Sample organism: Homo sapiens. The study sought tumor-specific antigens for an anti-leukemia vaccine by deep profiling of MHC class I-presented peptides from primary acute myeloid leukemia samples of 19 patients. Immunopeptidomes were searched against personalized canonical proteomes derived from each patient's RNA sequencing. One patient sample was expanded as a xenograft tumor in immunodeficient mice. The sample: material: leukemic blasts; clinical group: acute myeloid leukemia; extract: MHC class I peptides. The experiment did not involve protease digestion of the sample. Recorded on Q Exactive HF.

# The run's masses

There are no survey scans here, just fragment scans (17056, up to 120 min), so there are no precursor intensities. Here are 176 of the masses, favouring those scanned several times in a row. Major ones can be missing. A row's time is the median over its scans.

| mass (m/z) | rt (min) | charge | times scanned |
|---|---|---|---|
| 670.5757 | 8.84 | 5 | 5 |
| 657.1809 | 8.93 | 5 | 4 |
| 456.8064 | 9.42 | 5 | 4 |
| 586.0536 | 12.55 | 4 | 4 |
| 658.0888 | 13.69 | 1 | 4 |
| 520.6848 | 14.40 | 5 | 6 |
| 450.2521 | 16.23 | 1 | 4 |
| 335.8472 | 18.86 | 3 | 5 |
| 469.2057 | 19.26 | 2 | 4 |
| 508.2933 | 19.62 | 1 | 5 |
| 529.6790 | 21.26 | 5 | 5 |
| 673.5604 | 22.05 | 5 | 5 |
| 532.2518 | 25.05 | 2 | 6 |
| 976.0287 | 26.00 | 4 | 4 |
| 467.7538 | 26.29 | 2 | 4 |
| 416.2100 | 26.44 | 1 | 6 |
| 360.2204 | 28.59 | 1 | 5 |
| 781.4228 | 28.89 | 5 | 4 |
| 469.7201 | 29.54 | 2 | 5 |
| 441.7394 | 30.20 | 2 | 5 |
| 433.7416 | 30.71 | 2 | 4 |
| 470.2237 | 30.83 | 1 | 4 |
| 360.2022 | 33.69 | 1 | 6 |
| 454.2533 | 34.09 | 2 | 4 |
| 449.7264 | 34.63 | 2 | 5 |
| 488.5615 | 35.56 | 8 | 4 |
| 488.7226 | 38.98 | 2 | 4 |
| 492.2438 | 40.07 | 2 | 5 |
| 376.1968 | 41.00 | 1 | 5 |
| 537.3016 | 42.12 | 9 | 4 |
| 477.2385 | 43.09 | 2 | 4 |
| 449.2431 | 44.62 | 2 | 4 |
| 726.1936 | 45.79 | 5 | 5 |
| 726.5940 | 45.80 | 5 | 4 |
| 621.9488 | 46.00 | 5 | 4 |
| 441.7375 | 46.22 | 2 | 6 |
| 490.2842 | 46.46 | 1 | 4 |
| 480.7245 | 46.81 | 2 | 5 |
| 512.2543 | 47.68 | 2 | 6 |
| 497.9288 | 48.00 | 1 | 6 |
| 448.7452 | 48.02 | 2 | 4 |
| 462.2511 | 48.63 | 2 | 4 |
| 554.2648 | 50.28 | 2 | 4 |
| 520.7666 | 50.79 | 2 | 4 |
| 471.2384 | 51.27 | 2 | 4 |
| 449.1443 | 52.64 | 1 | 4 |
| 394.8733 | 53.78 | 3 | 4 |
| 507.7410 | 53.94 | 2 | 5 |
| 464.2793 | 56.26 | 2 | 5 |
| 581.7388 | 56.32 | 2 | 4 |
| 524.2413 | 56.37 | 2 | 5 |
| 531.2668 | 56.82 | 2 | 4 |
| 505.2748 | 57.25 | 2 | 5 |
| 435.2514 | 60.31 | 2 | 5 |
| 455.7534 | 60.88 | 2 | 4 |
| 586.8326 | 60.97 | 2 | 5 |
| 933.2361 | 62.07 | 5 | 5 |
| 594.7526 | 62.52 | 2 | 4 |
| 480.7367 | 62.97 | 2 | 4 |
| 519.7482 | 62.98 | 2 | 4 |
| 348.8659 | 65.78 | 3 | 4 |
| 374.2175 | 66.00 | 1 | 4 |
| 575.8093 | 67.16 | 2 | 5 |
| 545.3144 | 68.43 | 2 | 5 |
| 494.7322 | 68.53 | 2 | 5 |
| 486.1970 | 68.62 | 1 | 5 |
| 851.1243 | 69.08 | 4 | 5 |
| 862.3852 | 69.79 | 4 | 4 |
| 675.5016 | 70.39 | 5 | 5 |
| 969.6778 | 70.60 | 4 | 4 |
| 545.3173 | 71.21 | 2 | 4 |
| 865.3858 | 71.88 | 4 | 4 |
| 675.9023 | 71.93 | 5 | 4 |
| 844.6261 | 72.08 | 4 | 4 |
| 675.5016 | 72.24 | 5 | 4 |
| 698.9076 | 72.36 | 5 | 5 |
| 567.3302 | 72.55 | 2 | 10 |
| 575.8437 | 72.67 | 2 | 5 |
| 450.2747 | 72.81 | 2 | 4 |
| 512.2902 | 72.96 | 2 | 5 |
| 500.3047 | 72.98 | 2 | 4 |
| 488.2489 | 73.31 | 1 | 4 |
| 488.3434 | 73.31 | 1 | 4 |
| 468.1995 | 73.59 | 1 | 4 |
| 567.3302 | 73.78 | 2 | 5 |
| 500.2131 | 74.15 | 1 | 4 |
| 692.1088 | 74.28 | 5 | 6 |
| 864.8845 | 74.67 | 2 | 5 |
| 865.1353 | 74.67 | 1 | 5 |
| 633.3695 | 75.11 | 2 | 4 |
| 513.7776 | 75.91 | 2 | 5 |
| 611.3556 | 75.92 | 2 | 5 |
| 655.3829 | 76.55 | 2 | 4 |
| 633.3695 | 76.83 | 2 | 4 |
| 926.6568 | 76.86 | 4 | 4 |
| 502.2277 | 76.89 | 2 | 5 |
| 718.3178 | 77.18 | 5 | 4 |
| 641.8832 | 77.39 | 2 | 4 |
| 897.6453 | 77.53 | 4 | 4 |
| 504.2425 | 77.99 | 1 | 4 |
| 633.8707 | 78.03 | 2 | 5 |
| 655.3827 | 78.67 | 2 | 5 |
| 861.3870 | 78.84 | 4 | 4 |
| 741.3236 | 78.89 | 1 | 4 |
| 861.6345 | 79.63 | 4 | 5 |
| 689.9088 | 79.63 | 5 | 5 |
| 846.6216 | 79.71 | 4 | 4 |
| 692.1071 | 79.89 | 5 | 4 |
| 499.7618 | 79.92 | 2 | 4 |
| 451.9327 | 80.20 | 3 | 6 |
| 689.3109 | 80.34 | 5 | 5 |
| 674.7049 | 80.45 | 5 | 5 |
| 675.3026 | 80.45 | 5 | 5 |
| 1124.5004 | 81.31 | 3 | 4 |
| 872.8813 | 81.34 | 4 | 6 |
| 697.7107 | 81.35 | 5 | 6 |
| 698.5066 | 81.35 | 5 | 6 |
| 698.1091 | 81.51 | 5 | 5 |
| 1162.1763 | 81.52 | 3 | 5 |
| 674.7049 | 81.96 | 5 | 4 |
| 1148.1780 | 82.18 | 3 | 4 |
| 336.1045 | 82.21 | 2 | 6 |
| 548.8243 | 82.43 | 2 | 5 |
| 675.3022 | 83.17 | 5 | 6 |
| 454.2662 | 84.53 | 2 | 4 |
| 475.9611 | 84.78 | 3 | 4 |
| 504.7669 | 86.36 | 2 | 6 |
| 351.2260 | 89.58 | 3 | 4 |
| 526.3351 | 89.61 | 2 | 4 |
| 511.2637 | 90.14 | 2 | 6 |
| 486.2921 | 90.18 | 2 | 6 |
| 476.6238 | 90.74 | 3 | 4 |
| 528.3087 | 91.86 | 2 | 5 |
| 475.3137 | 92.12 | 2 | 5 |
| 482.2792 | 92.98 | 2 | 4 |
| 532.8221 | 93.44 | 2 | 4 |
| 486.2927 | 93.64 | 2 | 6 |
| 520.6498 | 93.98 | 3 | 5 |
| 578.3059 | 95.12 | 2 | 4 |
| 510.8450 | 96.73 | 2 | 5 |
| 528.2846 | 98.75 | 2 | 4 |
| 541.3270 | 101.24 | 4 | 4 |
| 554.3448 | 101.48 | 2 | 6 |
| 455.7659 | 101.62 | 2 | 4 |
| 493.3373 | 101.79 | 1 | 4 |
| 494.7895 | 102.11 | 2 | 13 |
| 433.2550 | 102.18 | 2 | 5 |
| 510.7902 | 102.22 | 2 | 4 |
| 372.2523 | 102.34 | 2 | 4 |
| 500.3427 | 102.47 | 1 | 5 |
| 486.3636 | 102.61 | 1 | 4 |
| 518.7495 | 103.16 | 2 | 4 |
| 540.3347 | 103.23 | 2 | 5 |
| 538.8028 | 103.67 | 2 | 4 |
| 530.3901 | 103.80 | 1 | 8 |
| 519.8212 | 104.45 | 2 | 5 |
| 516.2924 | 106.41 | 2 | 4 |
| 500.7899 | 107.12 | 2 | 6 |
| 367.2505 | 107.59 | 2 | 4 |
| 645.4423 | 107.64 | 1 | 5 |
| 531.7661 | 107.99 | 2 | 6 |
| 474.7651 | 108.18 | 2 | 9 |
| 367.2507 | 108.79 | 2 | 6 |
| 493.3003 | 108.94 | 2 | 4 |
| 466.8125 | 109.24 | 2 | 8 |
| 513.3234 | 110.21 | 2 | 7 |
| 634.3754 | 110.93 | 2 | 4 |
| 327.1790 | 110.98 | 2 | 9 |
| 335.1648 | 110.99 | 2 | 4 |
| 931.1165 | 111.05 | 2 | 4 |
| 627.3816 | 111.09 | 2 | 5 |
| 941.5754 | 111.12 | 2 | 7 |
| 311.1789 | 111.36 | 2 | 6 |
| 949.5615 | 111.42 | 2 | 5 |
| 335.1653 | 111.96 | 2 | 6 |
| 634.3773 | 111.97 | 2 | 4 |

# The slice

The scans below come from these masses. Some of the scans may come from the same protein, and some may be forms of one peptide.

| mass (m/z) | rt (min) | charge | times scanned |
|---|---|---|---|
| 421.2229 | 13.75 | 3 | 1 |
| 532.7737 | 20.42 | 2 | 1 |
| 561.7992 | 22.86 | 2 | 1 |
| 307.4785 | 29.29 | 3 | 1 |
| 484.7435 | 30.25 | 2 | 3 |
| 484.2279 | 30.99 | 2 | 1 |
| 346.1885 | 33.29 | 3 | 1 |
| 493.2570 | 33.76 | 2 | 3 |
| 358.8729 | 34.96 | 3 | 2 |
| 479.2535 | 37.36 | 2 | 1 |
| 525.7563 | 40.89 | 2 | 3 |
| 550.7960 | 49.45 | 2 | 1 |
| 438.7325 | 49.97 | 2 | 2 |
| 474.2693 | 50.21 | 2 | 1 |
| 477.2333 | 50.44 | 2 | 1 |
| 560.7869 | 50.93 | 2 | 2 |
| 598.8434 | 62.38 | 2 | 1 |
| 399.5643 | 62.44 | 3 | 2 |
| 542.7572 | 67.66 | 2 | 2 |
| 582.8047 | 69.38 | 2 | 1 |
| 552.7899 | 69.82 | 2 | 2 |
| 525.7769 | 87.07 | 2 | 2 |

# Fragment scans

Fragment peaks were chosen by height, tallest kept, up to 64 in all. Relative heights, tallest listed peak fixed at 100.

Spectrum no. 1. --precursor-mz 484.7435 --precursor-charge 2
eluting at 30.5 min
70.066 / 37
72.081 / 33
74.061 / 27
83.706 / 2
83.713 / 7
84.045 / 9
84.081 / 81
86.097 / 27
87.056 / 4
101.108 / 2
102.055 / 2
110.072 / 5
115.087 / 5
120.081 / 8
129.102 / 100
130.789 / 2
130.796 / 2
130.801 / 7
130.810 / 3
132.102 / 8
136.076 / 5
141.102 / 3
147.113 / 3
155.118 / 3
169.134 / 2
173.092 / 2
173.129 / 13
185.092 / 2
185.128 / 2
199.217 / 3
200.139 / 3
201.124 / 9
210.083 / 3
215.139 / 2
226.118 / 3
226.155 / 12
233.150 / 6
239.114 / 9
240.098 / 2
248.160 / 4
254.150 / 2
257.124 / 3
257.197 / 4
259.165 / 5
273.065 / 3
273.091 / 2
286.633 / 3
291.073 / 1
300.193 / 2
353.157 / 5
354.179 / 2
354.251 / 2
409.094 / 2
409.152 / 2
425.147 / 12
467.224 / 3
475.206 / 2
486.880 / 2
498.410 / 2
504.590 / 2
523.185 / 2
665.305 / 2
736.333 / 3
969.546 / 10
Peptide matches: {"THNPTNATL": "confident"}
Labelled peaks: 70.07: imm(P); 74.06: a1; 86.10: imm(L/I); 87.06: imm(N); 110.07: imm(H); 132.10: y1; 215.14: y2-H2O; 233.15: y2; 239.11: b2; 353.16: b3; 665.31: b6; 736.33: b7

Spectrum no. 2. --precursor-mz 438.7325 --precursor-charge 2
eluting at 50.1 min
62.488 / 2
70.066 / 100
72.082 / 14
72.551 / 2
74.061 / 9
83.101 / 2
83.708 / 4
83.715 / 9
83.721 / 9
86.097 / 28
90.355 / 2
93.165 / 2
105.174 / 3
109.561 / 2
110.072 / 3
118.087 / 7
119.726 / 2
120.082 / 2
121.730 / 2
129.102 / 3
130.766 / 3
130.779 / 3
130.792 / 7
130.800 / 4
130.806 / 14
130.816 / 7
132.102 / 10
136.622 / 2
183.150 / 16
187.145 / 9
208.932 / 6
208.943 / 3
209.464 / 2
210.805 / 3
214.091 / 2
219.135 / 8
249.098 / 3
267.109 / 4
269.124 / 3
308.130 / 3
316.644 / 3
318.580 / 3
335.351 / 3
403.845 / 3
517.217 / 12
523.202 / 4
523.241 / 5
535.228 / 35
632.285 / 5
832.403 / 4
Peptide matches: {"EHGPNPIL": "fairly confident"}
Labelled peaks: 70.07: imm(P); 86.10: imm(L/I); 110.07: imm(H); 132.10: y1; 249.10: b2-H2O; 267.11: b2; 269.12: internal GPN; 308.13: b6-NH3²⁺; 316.64: b6²⁺; 517.22: b5-H2O; 535.23: b5; 632.29: b6

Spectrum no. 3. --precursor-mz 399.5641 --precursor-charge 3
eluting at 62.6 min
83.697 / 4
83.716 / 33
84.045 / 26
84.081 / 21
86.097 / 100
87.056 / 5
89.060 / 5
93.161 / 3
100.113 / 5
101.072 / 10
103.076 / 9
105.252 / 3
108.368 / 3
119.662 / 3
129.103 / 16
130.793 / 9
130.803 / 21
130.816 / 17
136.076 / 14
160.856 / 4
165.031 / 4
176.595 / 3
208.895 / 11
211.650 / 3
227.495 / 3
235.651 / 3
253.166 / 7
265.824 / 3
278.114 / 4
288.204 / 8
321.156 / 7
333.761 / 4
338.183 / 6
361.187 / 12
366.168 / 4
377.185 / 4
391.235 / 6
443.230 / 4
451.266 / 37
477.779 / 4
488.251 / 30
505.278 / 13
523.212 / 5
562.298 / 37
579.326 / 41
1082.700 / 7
Peptide matches: {"KVYNIQIRY": "confident"}
Labelled peaks: 84.05: imm(Q-NH3); 84.08: imm(K-NH3); 86.10: imm(L/I); 87.06: imm(N); 101.07: imm(Q); 136.08: imm(Y); 278.11: internal YN; 321.16: y2-NH3; 338.18: y2; 377.19: internal VYN; 391.24: b3; 451.27: y3; 488.25: b4-NH3; 505.28: b4; 562.30: y4-NH3; 579.33: y4

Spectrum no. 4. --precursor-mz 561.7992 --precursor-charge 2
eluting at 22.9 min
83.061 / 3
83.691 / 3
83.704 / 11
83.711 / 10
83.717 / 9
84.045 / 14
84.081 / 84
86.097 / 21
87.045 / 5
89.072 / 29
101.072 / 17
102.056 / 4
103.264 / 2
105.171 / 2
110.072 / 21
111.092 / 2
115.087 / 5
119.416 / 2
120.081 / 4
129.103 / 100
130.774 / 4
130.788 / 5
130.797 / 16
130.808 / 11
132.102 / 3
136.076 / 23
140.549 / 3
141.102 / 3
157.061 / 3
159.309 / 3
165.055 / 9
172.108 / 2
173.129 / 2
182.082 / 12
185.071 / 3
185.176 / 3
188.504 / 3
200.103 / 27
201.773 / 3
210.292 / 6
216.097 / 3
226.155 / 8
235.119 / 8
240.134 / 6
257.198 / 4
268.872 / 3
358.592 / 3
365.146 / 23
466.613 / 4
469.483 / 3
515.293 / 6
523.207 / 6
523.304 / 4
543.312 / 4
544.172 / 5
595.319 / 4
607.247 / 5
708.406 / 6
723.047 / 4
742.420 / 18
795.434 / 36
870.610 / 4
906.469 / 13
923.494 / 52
Peptide matches: {"AQQSIREKY": "confident"}
Labelled peaks: 84.05: imm(E-H2O); 84.08: imm(K-NH3); 86.10: imm(L/I); 101.07: imm(Q); 102.06: imm(E); 136.08: imm(Y); 172.11: a2; 182.08: y1; 200.10: b2; 595.32: y4; 708.41: y5; 795.43: y6; 906.47: y7-NH3; 923.49: y7

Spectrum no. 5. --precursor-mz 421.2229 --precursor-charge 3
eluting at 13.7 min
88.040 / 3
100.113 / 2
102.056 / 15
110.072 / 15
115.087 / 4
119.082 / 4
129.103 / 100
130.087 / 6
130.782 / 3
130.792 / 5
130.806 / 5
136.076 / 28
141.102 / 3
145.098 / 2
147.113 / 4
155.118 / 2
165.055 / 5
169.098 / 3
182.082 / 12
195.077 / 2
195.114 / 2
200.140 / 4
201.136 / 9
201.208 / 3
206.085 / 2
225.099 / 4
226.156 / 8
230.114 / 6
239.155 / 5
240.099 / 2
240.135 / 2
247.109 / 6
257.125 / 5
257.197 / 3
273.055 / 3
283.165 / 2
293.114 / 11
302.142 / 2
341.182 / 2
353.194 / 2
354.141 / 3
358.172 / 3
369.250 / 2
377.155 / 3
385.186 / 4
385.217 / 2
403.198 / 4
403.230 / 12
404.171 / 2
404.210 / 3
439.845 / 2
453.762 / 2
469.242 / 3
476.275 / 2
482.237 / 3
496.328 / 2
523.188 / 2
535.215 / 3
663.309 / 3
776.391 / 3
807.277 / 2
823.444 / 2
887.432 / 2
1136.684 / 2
Peptide matches: {"KTQQIKSHEY": "confident"}
Labelled peaks: 102.06: imm(E); 110.07: imm(H); 136.08: imm(Y); 182.08: y1; 293.11: y2-H2O; 341.18: b3-NH3; 353.19: internal KSH; 354.14: internal SHE; 358.17: internal TQQ; 469.24: b4-NH3; 476.28: b8²⁺; 482.24: internal KSHE; 535.22: y4; 663.31: y5; 776.39: y6; 887.43: y7-NH3

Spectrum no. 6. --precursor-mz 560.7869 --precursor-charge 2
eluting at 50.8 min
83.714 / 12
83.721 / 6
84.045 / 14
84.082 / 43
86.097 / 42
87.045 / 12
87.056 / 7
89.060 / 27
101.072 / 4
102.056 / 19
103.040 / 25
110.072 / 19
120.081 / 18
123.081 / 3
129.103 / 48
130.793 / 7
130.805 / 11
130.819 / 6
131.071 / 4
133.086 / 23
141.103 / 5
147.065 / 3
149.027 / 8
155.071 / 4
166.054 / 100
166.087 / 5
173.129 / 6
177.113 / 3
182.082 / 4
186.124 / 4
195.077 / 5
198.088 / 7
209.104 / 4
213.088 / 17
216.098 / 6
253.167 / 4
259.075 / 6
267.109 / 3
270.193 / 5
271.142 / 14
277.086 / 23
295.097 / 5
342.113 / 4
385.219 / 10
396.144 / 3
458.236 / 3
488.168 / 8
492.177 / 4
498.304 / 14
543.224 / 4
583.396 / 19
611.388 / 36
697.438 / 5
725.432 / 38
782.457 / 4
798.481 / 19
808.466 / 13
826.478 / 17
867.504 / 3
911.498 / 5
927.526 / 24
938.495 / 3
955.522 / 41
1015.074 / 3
Peptide matches: {"LRDLINTEM[Oxidation]": "confident"}
Labelled peaks: 84.05: imm(E-H2O); 86.10: imm(L/I); 87.06: imm(N); 102.06: imm(E); 166.05: y1; 198.09: internal NT-H2O; 216.10: internal NT; 253.17: b2-NH3; 270.19: b2; 277.09: y2-H2O; 295.10: y2; 385.22: b3; 396.14: y3; 492.18: y4-H2O; 498.30: b4; 583.40: a5; 611.39: b5; 697.44: a6; 725.43: b6; 798.48: a7; 808.47: b7-H2O; 826.48: b7; 927.53: a8; 938.50: b8-NH3; 955.52: b8

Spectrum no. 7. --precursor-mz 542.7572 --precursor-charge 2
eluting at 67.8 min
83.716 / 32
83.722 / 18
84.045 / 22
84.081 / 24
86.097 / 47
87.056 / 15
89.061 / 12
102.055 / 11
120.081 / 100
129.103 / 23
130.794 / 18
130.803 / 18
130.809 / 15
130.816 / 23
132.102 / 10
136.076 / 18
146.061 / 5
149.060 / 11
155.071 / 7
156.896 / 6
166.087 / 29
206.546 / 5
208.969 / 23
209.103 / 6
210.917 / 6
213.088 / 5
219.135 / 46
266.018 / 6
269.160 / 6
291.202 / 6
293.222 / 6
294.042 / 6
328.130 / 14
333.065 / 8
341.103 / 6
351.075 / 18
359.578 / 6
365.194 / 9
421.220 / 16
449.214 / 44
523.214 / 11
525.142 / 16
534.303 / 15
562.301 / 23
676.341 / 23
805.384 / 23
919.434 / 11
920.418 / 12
Peptide matches: {"[Gln->pyro-Glu]-QTVHINENF": "confident"}
Labelled peaks: 84.05: a1; 86.10: imm(L/I); 87.06: imm(N); 102.06: imm(E); 120.08: imm(F); 166.09: y1; 213.09: b2; 365.19: internal HIN; 421.22: a4; 449.21: b4; 523.21: y4; 534.30: a5; 562.30: b5; 676.34: b6; 805.38: b7; 919.43: b8

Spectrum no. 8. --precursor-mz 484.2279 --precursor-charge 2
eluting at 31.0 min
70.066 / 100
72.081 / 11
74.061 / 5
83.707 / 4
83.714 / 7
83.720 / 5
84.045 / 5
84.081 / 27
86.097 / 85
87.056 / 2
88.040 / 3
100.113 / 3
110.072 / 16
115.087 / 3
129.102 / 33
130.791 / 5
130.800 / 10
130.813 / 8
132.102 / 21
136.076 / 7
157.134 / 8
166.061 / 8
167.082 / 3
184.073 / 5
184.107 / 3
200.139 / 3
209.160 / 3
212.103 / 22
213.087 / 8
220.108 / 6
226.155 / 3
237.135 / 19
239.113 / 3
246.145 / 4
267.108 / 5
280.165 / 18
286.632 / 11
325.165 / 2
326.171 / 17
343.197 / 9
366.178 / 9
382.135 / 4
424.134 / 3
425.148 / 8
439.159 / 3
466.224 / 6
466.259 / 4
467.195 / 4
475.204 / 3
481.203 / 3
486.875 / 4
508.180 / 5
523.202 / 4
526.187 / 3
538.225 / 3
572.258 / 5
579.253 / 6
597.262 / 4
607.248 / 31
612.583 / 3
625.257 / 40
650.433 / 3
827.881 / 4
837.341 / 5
Peptide matches: {"VHEDGSPNL": "confident"}
Labelled peaks: 70.07: imm(P); 72.08: imm(V); 84.05: imm(E-H2O); 86.10: imm(L/I); 87.06: imm(N); 88.04: imm(D); 110.07: imm(H); 132.10: y1; 184.11: internal PN-CO; 212.10: internal PN; 237.14: b2; 239.11: internal HE-CO; 246.15: y2; 267.11: internal HE; 326.17: y3-NH3; 343.20: y3; 366.18: b3; 382.14: internal HED; 439.16: internal HEDG; 481.20: b4; 538.23: b5; 597.26: a6; 607.25: b6-H2O; 625.26: b6

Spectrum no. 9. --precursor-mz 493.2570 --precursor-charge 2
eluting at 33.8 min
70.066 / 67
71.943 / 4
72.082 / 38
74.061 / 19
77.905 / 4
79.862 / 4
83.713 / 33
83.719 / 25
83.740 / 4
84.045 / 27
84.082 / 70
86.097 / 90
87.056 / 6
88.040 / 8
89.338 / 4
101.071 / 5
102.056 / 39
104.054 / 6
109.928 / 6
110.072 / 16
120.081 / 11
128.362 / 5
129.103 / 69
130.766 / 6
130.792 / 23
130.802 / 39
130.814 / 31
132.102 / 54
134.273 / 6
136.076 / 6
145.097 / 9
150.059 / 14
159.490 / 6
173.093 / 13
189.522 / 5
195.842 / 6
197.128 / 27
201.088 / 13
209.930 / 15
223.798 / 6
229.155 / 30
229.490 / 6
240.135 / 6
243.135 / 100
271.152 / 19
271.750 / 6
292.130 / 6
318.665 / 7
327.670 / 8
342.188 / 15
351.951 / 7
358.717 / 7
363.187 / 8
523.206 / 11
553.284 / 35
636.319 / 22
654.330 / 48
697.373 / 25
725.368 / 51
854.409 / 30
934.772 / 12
Peptide matches: {"NRAPNTAEL": "confident"}
Labelled peaks: 70.07: imm(P); 74.06: imm(T); 84.05: imm(E-H2O); 86.10: imm(L/I); 87.06: a1; 102.06: imm(E); 132.10: y1; 145.10: internal TA-CO; 173.09: internal TA; 201.09: internal AE; 243.14: y2-H2O; 271.15: b2; 318.67: b6-H2O²⁺; 327.67: b6²⁺; 342.19: b3; 363.19: b7²⁺; 553.28: b5; 636.32: b6-H2O; 654.33: b6; 697.37: a7; 725.37: b7; 854.41: b8

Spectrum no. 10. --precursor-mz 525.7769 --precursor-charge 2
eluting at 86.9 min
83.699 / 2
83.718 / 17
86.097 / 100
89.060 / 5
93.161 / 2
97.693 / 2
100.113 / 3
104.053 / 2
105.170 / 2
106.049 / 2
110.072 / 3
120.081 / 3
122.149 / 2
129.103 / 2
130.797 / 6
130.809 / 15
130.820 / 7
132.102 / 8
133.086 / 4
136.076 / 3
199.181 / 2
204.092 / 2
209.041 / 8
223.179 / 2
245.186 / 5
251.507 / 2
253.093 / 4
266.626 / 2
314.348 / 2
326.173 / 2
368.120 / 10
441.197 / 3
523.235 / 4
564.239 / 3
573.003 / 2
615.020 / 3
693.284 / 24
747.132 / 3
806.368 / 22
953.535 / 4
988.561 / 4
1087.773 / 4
Peptide matches: {"DHDPVEIIL": "confident"}
Labelled peaks: 86.10: imm(L/I); 110.07: imm(H); 132.10: y1; 245.19: y2; 253.09: b2; 326.17: internal PVE; 368.12: b3; 441.20: internal DPVE; 564.24: b5; 693.28: b6; 806.37: b7

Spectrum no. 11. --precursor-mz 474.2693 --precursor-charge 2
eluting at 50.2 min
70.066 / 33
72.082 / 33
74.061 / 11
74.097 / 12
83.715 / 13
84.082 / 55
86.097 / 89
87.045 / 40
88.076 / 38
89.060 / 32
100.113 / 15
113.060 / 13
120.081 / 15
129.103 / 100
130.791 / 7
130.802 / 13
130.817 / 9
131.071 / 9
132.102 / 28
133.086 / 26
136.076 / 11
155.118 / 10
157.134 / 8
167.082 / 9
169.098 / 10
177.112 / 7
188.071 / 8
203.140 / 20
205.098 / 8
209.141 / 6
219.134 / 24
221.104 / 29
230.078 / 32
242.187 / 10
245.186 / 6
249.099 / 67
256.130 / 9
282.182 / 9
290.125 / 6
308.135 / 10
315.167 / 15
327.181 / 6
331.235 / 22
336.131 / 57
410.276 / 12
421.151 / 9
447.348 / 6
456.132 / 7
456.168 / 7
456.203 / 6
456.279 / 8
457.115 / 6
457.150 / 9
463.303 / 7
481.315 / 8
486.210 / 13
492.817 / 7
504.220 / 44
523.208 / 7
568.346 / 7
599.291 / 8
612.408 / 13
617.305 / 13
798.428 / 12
Peptide matches: {"[Gln->pyro-Glu]-QHSPALKAI": "confident"}
Labelled peaks: 70.07: imm(P); 84.08: imm(K-NH3); 86.10: imm(L/I); 132.10: y1; 203.14: y2; 221.10: a2; 249.10: b2; 256.13: internal SPA; 282.18: internal PAL; 308.14: a3; 331.24: y3; 336.13: b3; 410.28: internal PALK; 481.32: internal PALKA; 486.21: b5-H2O; 504.22: b5; 599.29: b6-H2O; 612.41: y6; 617.31: b6; 798.43: b8-H2O

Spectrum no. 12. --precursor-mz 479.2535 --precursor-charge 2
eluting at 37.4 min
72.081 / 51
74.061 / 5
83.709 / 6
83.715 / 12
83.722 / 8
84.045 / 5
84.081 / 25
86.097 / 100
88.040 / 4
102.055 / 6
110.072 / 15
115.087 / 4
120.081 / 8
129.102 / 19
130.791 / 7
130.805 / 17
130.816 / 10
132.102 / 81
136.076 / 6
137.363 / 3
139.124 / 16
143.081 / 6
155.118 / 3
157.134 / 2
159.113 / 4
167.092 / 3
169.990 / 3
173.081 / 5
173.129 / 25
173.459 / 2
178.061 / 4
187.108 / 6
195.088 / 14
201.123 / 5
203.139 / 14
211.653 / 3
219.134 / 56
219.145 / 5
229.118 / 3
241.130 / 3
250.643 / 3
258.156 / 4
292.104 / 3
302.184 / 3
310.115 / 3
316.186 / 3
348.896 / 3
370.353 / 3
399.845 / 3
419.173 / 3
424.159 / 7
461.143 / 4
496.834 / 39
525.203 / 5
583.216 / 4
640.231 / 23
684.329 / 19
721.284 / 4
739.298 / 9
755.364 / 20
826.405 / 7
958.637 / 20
Peptide matches: {"TRPEAEAAL": "leaning"}
Labelled peaks: 74.06: a1; 84.05: imm(E-H2O); 86.10: imm(L/I); 102.06: imm(E); 132.10: y1; 203.14: y2; 241.13: b2-NH3; 258.16: b2; 684.33: b6; 755.36: b7; 826.41: b8
Looks chimeric with: GHDNTDVSI [z=2] - 195.09: b2; 219.13: y2; 310.12: b3; 424.16: b4; 525.20: b5; 640.23: b6; 739.30: b7

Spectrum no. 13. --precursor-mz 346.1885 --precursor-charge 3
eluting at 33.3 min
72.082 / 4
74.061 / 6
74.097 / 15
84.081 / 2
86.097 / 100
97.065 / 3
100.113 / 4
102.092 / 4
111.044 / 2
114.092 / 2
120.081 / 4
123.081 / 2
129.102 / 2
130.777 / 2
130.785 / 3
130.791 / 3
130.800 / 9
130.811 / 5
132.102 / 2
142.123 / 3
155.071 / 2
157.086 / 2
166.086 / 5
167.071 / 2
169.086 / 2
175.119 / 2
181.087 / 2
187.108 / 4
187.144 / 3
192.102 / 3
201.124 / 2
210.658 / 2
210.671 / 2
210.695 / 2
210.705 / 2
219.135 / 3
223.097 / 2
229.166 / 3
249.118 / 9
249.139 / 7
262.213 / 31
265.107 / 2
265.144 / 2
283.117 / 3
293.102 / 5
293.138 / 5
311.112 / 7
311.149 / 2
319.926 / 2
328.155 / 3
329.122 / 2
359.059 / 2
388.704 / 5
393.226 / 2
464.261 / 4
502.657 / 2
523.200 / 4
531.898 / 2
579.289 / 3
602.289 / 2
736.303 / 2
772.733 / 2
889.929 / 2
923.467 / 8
Peptide matches: {"ITSRDAARF": "leaning"}
Labelled peaks: 74.06: imm(T); 86.10: imm(L/I); 120.08: imm(F); 166.09: y1; 187.14: a2; 393.23: y3; 464.26: y4; 579.29: y5; 923.47: y8

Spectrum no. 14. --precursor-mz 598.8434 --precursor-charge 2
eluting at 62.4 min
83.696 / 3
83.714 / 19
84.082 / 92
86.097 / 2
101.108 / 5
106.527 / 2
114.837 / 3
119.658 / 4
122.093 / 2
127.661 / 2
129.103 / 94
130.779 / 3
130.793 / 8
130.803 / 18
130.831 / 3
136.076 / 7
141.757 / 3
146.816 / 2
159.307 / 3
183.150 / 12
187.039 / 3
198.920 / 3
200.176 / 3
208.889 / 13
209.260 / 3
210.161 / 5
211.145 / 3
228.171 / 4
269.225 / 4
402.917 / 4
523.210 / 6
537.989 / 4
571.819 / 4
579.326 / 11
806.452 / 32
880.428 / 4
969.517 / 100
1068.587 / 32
Peptide matches: {"KVYNIQIRY": "confident"}
Labelled peaks: 84.08: imm(K-NH3); 86.10: imm(L/I); 101.11: a1; 136.08: imm(Y); 200.18: a2; 210.16: b2-H2O; 211.15: b2-NH3; 228.17: b2; 579.33: y4; 806.45: y6; 969.52: y7; 1068.59: y8

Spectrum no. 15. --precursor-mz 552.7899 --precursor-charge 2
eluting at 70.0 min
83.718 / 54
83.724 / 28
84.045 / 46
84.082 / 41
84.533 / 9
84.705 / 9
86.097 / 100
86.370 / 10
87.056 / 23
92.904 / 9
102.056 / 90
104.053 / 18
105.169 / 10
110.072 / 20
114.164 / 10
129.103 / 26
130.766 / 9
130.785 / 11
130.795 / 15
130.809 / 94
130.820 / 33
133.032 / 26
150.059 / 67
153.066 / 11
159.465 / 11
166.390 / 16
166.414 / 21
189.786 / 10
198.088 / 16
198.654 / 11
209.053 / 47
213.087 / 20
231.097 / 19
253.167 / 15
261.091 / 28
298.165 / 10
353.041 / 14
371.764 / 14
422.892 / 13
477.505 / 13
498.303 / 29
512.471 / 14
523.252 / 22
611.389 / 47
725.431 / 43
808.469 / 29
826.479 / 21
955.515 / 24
Against scan 6, the neutral mass is about 15.99 Da lighter. The peaks in common include scan 6's b4, b5, b6, b7 and b8. Shifted by that mass: that scan's y1 to 150.06.
Peptide matches: {"LRDLINTEM": "confident"}
Labelled peaks: 84.05: imm(E-H2O); 86.10: imm(L/I); 87.06: imm(N); 102.06: imm(E); 104.05: imm(M); 150.06: y1; 253.17: b2-NH3; 261.09: y2-H2O; 498.30: b4; 611.39: b5; 725.43: b6; 808.47: b7-H2O; 826.48: b7; 955.52: b8

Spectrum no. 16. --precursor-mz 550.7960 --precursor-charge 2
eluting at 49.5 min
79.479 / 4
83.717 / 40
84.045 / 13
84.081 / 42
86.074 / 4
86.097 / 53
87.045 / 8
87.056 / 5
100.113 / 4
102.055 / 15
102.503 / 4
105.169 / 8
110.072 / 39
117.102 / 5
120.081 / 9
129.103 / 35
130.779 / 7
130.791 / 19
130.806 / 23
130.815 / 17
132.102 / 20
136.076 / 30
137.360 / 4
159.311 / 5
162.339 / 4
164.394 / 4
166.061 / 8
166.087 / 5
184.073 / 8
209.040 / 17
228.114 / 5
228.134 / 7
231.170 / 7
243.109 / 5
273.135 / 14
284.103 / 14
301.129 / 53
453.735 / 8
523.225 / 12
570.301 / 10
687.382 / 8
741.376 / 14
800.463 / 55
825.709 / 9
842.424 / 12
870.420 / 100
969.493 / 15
Peptide matches: {"YHLRGNEVL": "confident"}
Labelled peaks: 84.05: imm(E-H2O); 86.10: imm(L/I); 87.06: imm(N); 102.06: imm(E); 110.07: imm(H); 132.10: y1; 136.08: imm(Y); 231.17: y2; 273.14: a2; 301.13: b2; 687.38: y6; 741.38: b6; 800.46: y7; 842.42: a7; 870.42: b7; 969.49: b8

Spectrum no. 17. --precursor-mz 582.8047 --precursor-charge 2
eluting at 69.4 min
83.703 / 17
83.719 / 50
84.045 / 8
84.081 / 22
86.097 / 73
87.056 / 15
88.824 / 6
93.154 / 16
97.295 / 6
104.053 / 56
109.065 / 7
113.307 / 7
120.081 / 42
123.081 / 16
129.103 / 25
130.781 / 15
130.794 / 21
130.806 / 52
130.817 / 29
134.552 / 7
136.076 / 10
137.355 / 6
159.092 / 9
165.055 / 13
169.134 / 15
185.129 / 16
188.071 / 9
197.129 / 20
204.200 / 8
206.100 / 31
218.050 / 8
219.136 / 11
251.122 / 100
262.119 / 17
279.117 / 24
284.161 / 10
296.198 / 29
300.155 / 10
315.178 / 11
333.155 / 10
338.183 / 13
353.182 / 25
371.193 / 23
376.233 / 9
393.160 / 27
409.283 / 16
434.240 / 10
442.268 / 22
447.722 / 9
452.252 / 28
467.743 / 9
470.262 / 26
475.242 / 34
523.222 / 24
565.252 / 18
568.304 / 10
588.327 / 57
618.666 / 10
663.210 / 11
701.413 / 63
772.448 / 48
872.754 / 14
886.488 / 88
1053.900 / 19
Peptide matches: {"MFNALIHRY": "confident"}
Labelled peaks: 86.10: imm(L/I); 87.06: imm(N); 104.05: imm(M); 120.08: imm(F); 136.08: imm(Y); 185.13: internal AL; 251.12: a2; 262.12: internal FN; 279.12: b2; 333.16: internal FNA; 338.18: y2; 393.16: b3; 475.24: y3; 588.33: y4; 701.41: y5; 772.45: y6; 886.49: y7

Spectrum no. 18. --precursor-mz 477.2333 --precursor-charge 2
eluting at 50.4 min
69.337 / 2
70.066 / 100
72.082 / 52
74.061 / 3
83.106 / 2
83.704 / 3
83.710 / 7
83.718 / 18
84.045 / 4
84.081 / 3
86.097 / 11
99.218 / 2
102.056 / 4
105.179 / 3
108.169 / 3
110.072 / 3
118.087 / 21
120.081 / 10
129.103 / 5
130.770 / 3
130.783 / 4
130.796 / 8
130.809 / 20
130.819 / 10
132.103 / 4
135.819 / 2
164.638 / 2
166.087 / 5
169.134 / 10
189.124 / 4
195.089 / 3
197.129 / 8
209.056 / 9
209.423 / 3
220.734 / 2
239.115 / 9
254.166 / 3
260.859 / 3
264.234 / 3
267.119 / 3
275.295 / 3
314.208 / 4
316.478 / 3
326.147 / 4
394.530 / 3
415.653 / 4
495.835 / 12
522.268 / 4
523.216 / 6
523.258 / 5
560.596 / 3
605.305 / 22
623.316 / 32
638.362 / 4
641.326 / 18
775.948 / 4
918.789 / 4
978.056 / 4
Peptide matches: no peptide assigned

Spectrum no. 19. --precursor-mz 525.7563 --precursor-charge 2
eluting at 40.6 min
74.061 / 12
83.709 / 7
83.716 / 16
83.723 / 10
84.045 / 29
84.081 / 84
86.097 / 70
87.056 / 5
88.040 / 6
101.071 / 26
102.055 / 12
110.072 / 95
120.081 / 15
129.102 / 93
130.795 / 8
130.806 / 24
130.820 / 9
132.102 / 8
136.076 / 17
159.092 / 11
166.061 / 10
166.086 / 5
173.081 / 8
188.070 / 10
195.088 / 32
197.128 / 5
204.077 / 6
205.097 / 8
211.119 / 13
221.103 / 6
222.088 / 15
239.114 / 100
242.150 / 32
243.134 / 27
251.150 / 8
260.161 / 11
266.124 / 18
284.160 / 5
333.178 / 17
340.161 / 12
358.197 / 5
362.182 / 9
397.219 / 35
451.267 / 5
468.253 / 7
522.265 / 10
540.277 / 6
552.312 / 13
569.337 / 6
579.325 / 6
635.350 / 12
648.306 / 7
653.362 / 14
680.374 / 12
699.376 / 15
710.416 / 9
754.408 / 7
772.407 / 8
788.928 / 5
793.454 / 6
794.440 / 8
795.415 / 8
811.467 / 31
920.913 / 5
Peptide matches: {"THTLSLTDY": "confident"}
Labelled peaks: 74.06: a1; 86.10: imm(L/I); 88.04: imm(D); 110.07: imm(H); 136.08: imm(Y); 211.12: a2; 221.10: b2-H2O; 239.11: b2; 340.16: b3; 522.27: b5-H2O; 540.28: b5; 635.35: b6-H2O; 653.36: b6; 754.41: b7

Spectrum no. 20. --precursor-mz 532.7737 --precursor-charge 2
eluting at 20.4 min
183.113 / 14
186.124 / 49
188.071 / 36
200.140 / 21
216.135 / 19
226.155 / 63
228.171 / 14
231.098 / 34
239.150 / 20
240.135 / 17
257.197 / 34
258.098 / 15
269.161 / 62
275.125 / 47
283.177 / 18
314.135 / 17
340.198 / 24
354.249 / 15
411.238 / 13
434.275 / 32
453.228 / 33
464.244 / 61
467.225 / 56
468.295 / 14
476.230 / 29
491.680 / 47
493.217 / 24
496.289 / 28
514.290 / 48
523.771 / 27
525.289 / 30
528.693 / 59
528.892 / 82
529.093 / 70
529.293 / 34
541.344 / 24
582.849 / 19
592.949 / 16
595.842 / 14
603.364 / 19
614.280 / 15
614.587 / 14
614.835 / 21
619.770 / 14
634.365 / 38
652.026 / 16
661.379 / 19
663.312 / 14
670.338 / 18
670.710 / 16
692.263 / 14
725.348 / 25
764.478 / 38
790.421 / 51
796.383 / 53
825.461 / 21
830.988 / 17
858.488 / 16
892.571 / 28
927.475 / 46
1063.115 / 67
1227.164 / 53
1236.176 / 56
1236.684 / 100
Peptide matches: {"HHELHAAHL": "confident"}
Labelled peaks: 269.16: y2; 275.13: b2; 340.20: y3; 411.24: y4; 464.24: y8²⁺; 467.23: b8²⁺; 523.77: parent-H2O²⁺; 661.38: y6; 725.35: b6; 790.42: y7; 796.38: b7; 927.48: y8

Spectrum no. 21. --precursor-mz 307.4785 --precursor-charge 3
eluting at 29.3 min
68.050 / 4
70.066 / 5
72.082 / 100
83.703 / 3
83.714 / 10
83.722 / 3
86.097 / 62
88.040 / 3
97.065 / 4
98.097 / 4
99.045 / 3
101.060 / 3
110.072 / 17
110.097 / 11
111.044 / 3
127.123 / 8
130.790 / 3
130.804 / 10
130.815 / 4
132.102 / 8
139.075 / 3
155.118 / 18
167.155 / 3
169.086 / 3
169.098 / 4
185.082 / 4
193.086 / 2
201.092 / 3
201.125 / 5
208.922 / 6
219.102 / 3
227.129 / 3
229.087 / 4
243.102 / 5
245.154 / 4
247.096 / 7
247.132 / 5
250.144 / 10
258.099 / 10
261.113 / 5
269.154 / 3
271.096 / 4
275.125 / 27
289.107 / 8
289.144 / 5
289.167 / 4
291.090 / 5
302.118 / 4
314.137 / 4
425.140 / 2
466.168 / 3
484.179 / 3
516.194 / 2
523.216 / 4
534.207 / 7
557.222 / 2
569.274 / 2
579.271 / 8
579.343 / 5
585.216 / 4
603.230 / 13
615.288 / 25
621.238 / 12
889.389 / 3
Peptide matches: {"DVEDGSVSL": "leaning"}
Labelled peaks: 72.08: imm(V); 86.10: imm(L/I); 88.04: a1; 132.10: y1; 201.13: y2-H2O; 516.19: b5; 585.22: b6-H2O; 603.23: b6

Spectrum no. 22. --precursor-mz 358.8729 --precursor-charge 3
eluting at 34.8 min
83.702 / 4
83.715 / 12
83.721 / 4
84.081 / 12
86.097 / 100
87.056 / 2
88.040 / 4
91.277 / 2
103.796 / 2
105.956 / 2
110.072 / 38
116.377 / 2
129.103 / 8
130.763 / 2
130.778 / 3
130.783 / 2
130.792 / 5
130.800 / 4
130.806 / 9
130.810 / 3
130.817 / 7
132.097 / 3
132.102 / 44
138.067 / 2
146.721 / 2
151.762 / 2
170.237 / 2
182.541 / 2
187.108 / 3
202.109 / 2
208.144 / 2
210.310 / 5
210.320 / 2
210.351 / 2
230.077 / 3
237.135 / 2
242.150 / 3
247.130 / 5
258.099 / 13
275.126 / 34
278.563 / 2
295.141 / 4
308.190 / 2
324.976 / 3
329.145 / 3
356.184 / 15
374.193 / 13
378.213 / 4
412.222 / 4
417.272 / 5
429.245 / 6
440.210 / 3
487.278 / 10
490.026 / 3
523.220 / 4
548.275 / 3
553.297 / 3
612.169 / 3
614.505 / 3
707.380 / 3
Peptide matches: {"HHVLKNDVL": "confident"}
Labelled peaks: 84.08: imm(K-NH3); 86.10: imm(L/I); 87.06: imm(N); 88.04: imm(D); 110.07: imm(H); 132.10: y1; 138.07: b2²⁺; 230.08: internal ND; 237.14: internal HV; 247.13: a2; 275.13: b2; 308.19: b5²⁺; 329.15: internal NDV; 356.18: b3-H2O; 374.19: b3; 487.28: b4

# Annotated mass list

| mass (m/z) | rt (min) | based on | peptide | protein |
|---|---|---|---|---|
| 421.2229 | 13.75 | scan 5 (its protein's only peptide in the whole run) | KTQQIKSHEY | CENPF (rests on one peptide) |
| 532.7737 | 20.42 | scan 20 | HHELHAAHL | DENND3 |
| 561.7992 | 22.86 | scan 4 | AQQSIREKY | CCNA2 |
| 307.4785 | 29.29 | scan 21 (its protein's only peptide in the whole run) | DVEDGSVSL (uncertain) | RNF128, if the peptide is right (rests on one peptide) |
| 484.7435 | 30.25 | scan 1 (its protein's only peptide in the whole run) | THNPTNATL | PTP4A1 (or a close relative) (rests on one peptide) |
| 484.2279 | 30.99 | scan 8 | VHEDGSPNL | NFATC1 |
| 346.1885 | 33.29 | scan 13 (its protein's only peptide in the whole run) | ITSRDAARF (uncertain) | HM13, if the peptide is right (rests on one peptide) |
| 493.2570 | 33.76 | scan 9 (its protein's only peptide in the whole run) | NRAPNTAEL | REL (or a close relative) (rests on one peptide) |
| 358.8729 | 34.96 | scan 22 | HHVLKNDVL | MACF1 |
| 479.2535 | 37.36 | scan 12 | TRPEAEAAL (uncertain) | LCP2, if the peptide is right |
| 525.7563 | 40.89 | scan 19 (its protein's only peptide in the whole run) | THTLSLTDY | HOXA9 (rests on one peptide) |
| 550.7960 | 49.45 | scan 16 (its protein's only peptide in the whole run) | YHLRGNEVL | POLR2B (rests on one peptide) |
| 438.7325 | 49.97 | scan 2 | EHGPNPIL | HDAC7 |
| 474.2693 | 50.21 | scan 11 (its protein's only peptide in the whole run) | [Gln->pyro-Glu]-QHSPALKAI | ANKRD39 (rests on one peptide) |
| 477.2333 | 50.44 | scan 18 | unlabelled | - |
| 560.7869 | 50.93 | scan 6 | LRDLINTEM[Oxidation] | SLFN5 |
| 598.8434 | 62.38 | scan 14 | KVYNIQIRY | LCP2 |
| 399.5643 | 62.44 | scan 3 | KVYNIQIRY | LCP2 |
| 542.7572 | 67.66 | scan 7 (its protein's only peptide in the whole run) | [Gln->pyro-Glu]-QTVHINENF | SNW1 (rests on one peptide) |
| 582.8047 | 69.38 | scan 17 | MFNALIHRY | MACF1 |
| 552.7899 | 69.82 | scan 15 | LRDLINTEM | SLFN5 |
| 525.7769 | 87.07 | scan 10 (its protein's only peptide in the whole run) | DHDPVEIIL | SENP6 (rests on one peptide) |

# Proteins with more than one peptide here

- Scans 17 and 22: 2 peptides of Microtubule-actin cross-linking factor 1, isoforms 1/2/3/4/5 (MACF1, Q9UPN3). These scans cover residues 228-236 and 6266-6274 of its 7388 residues.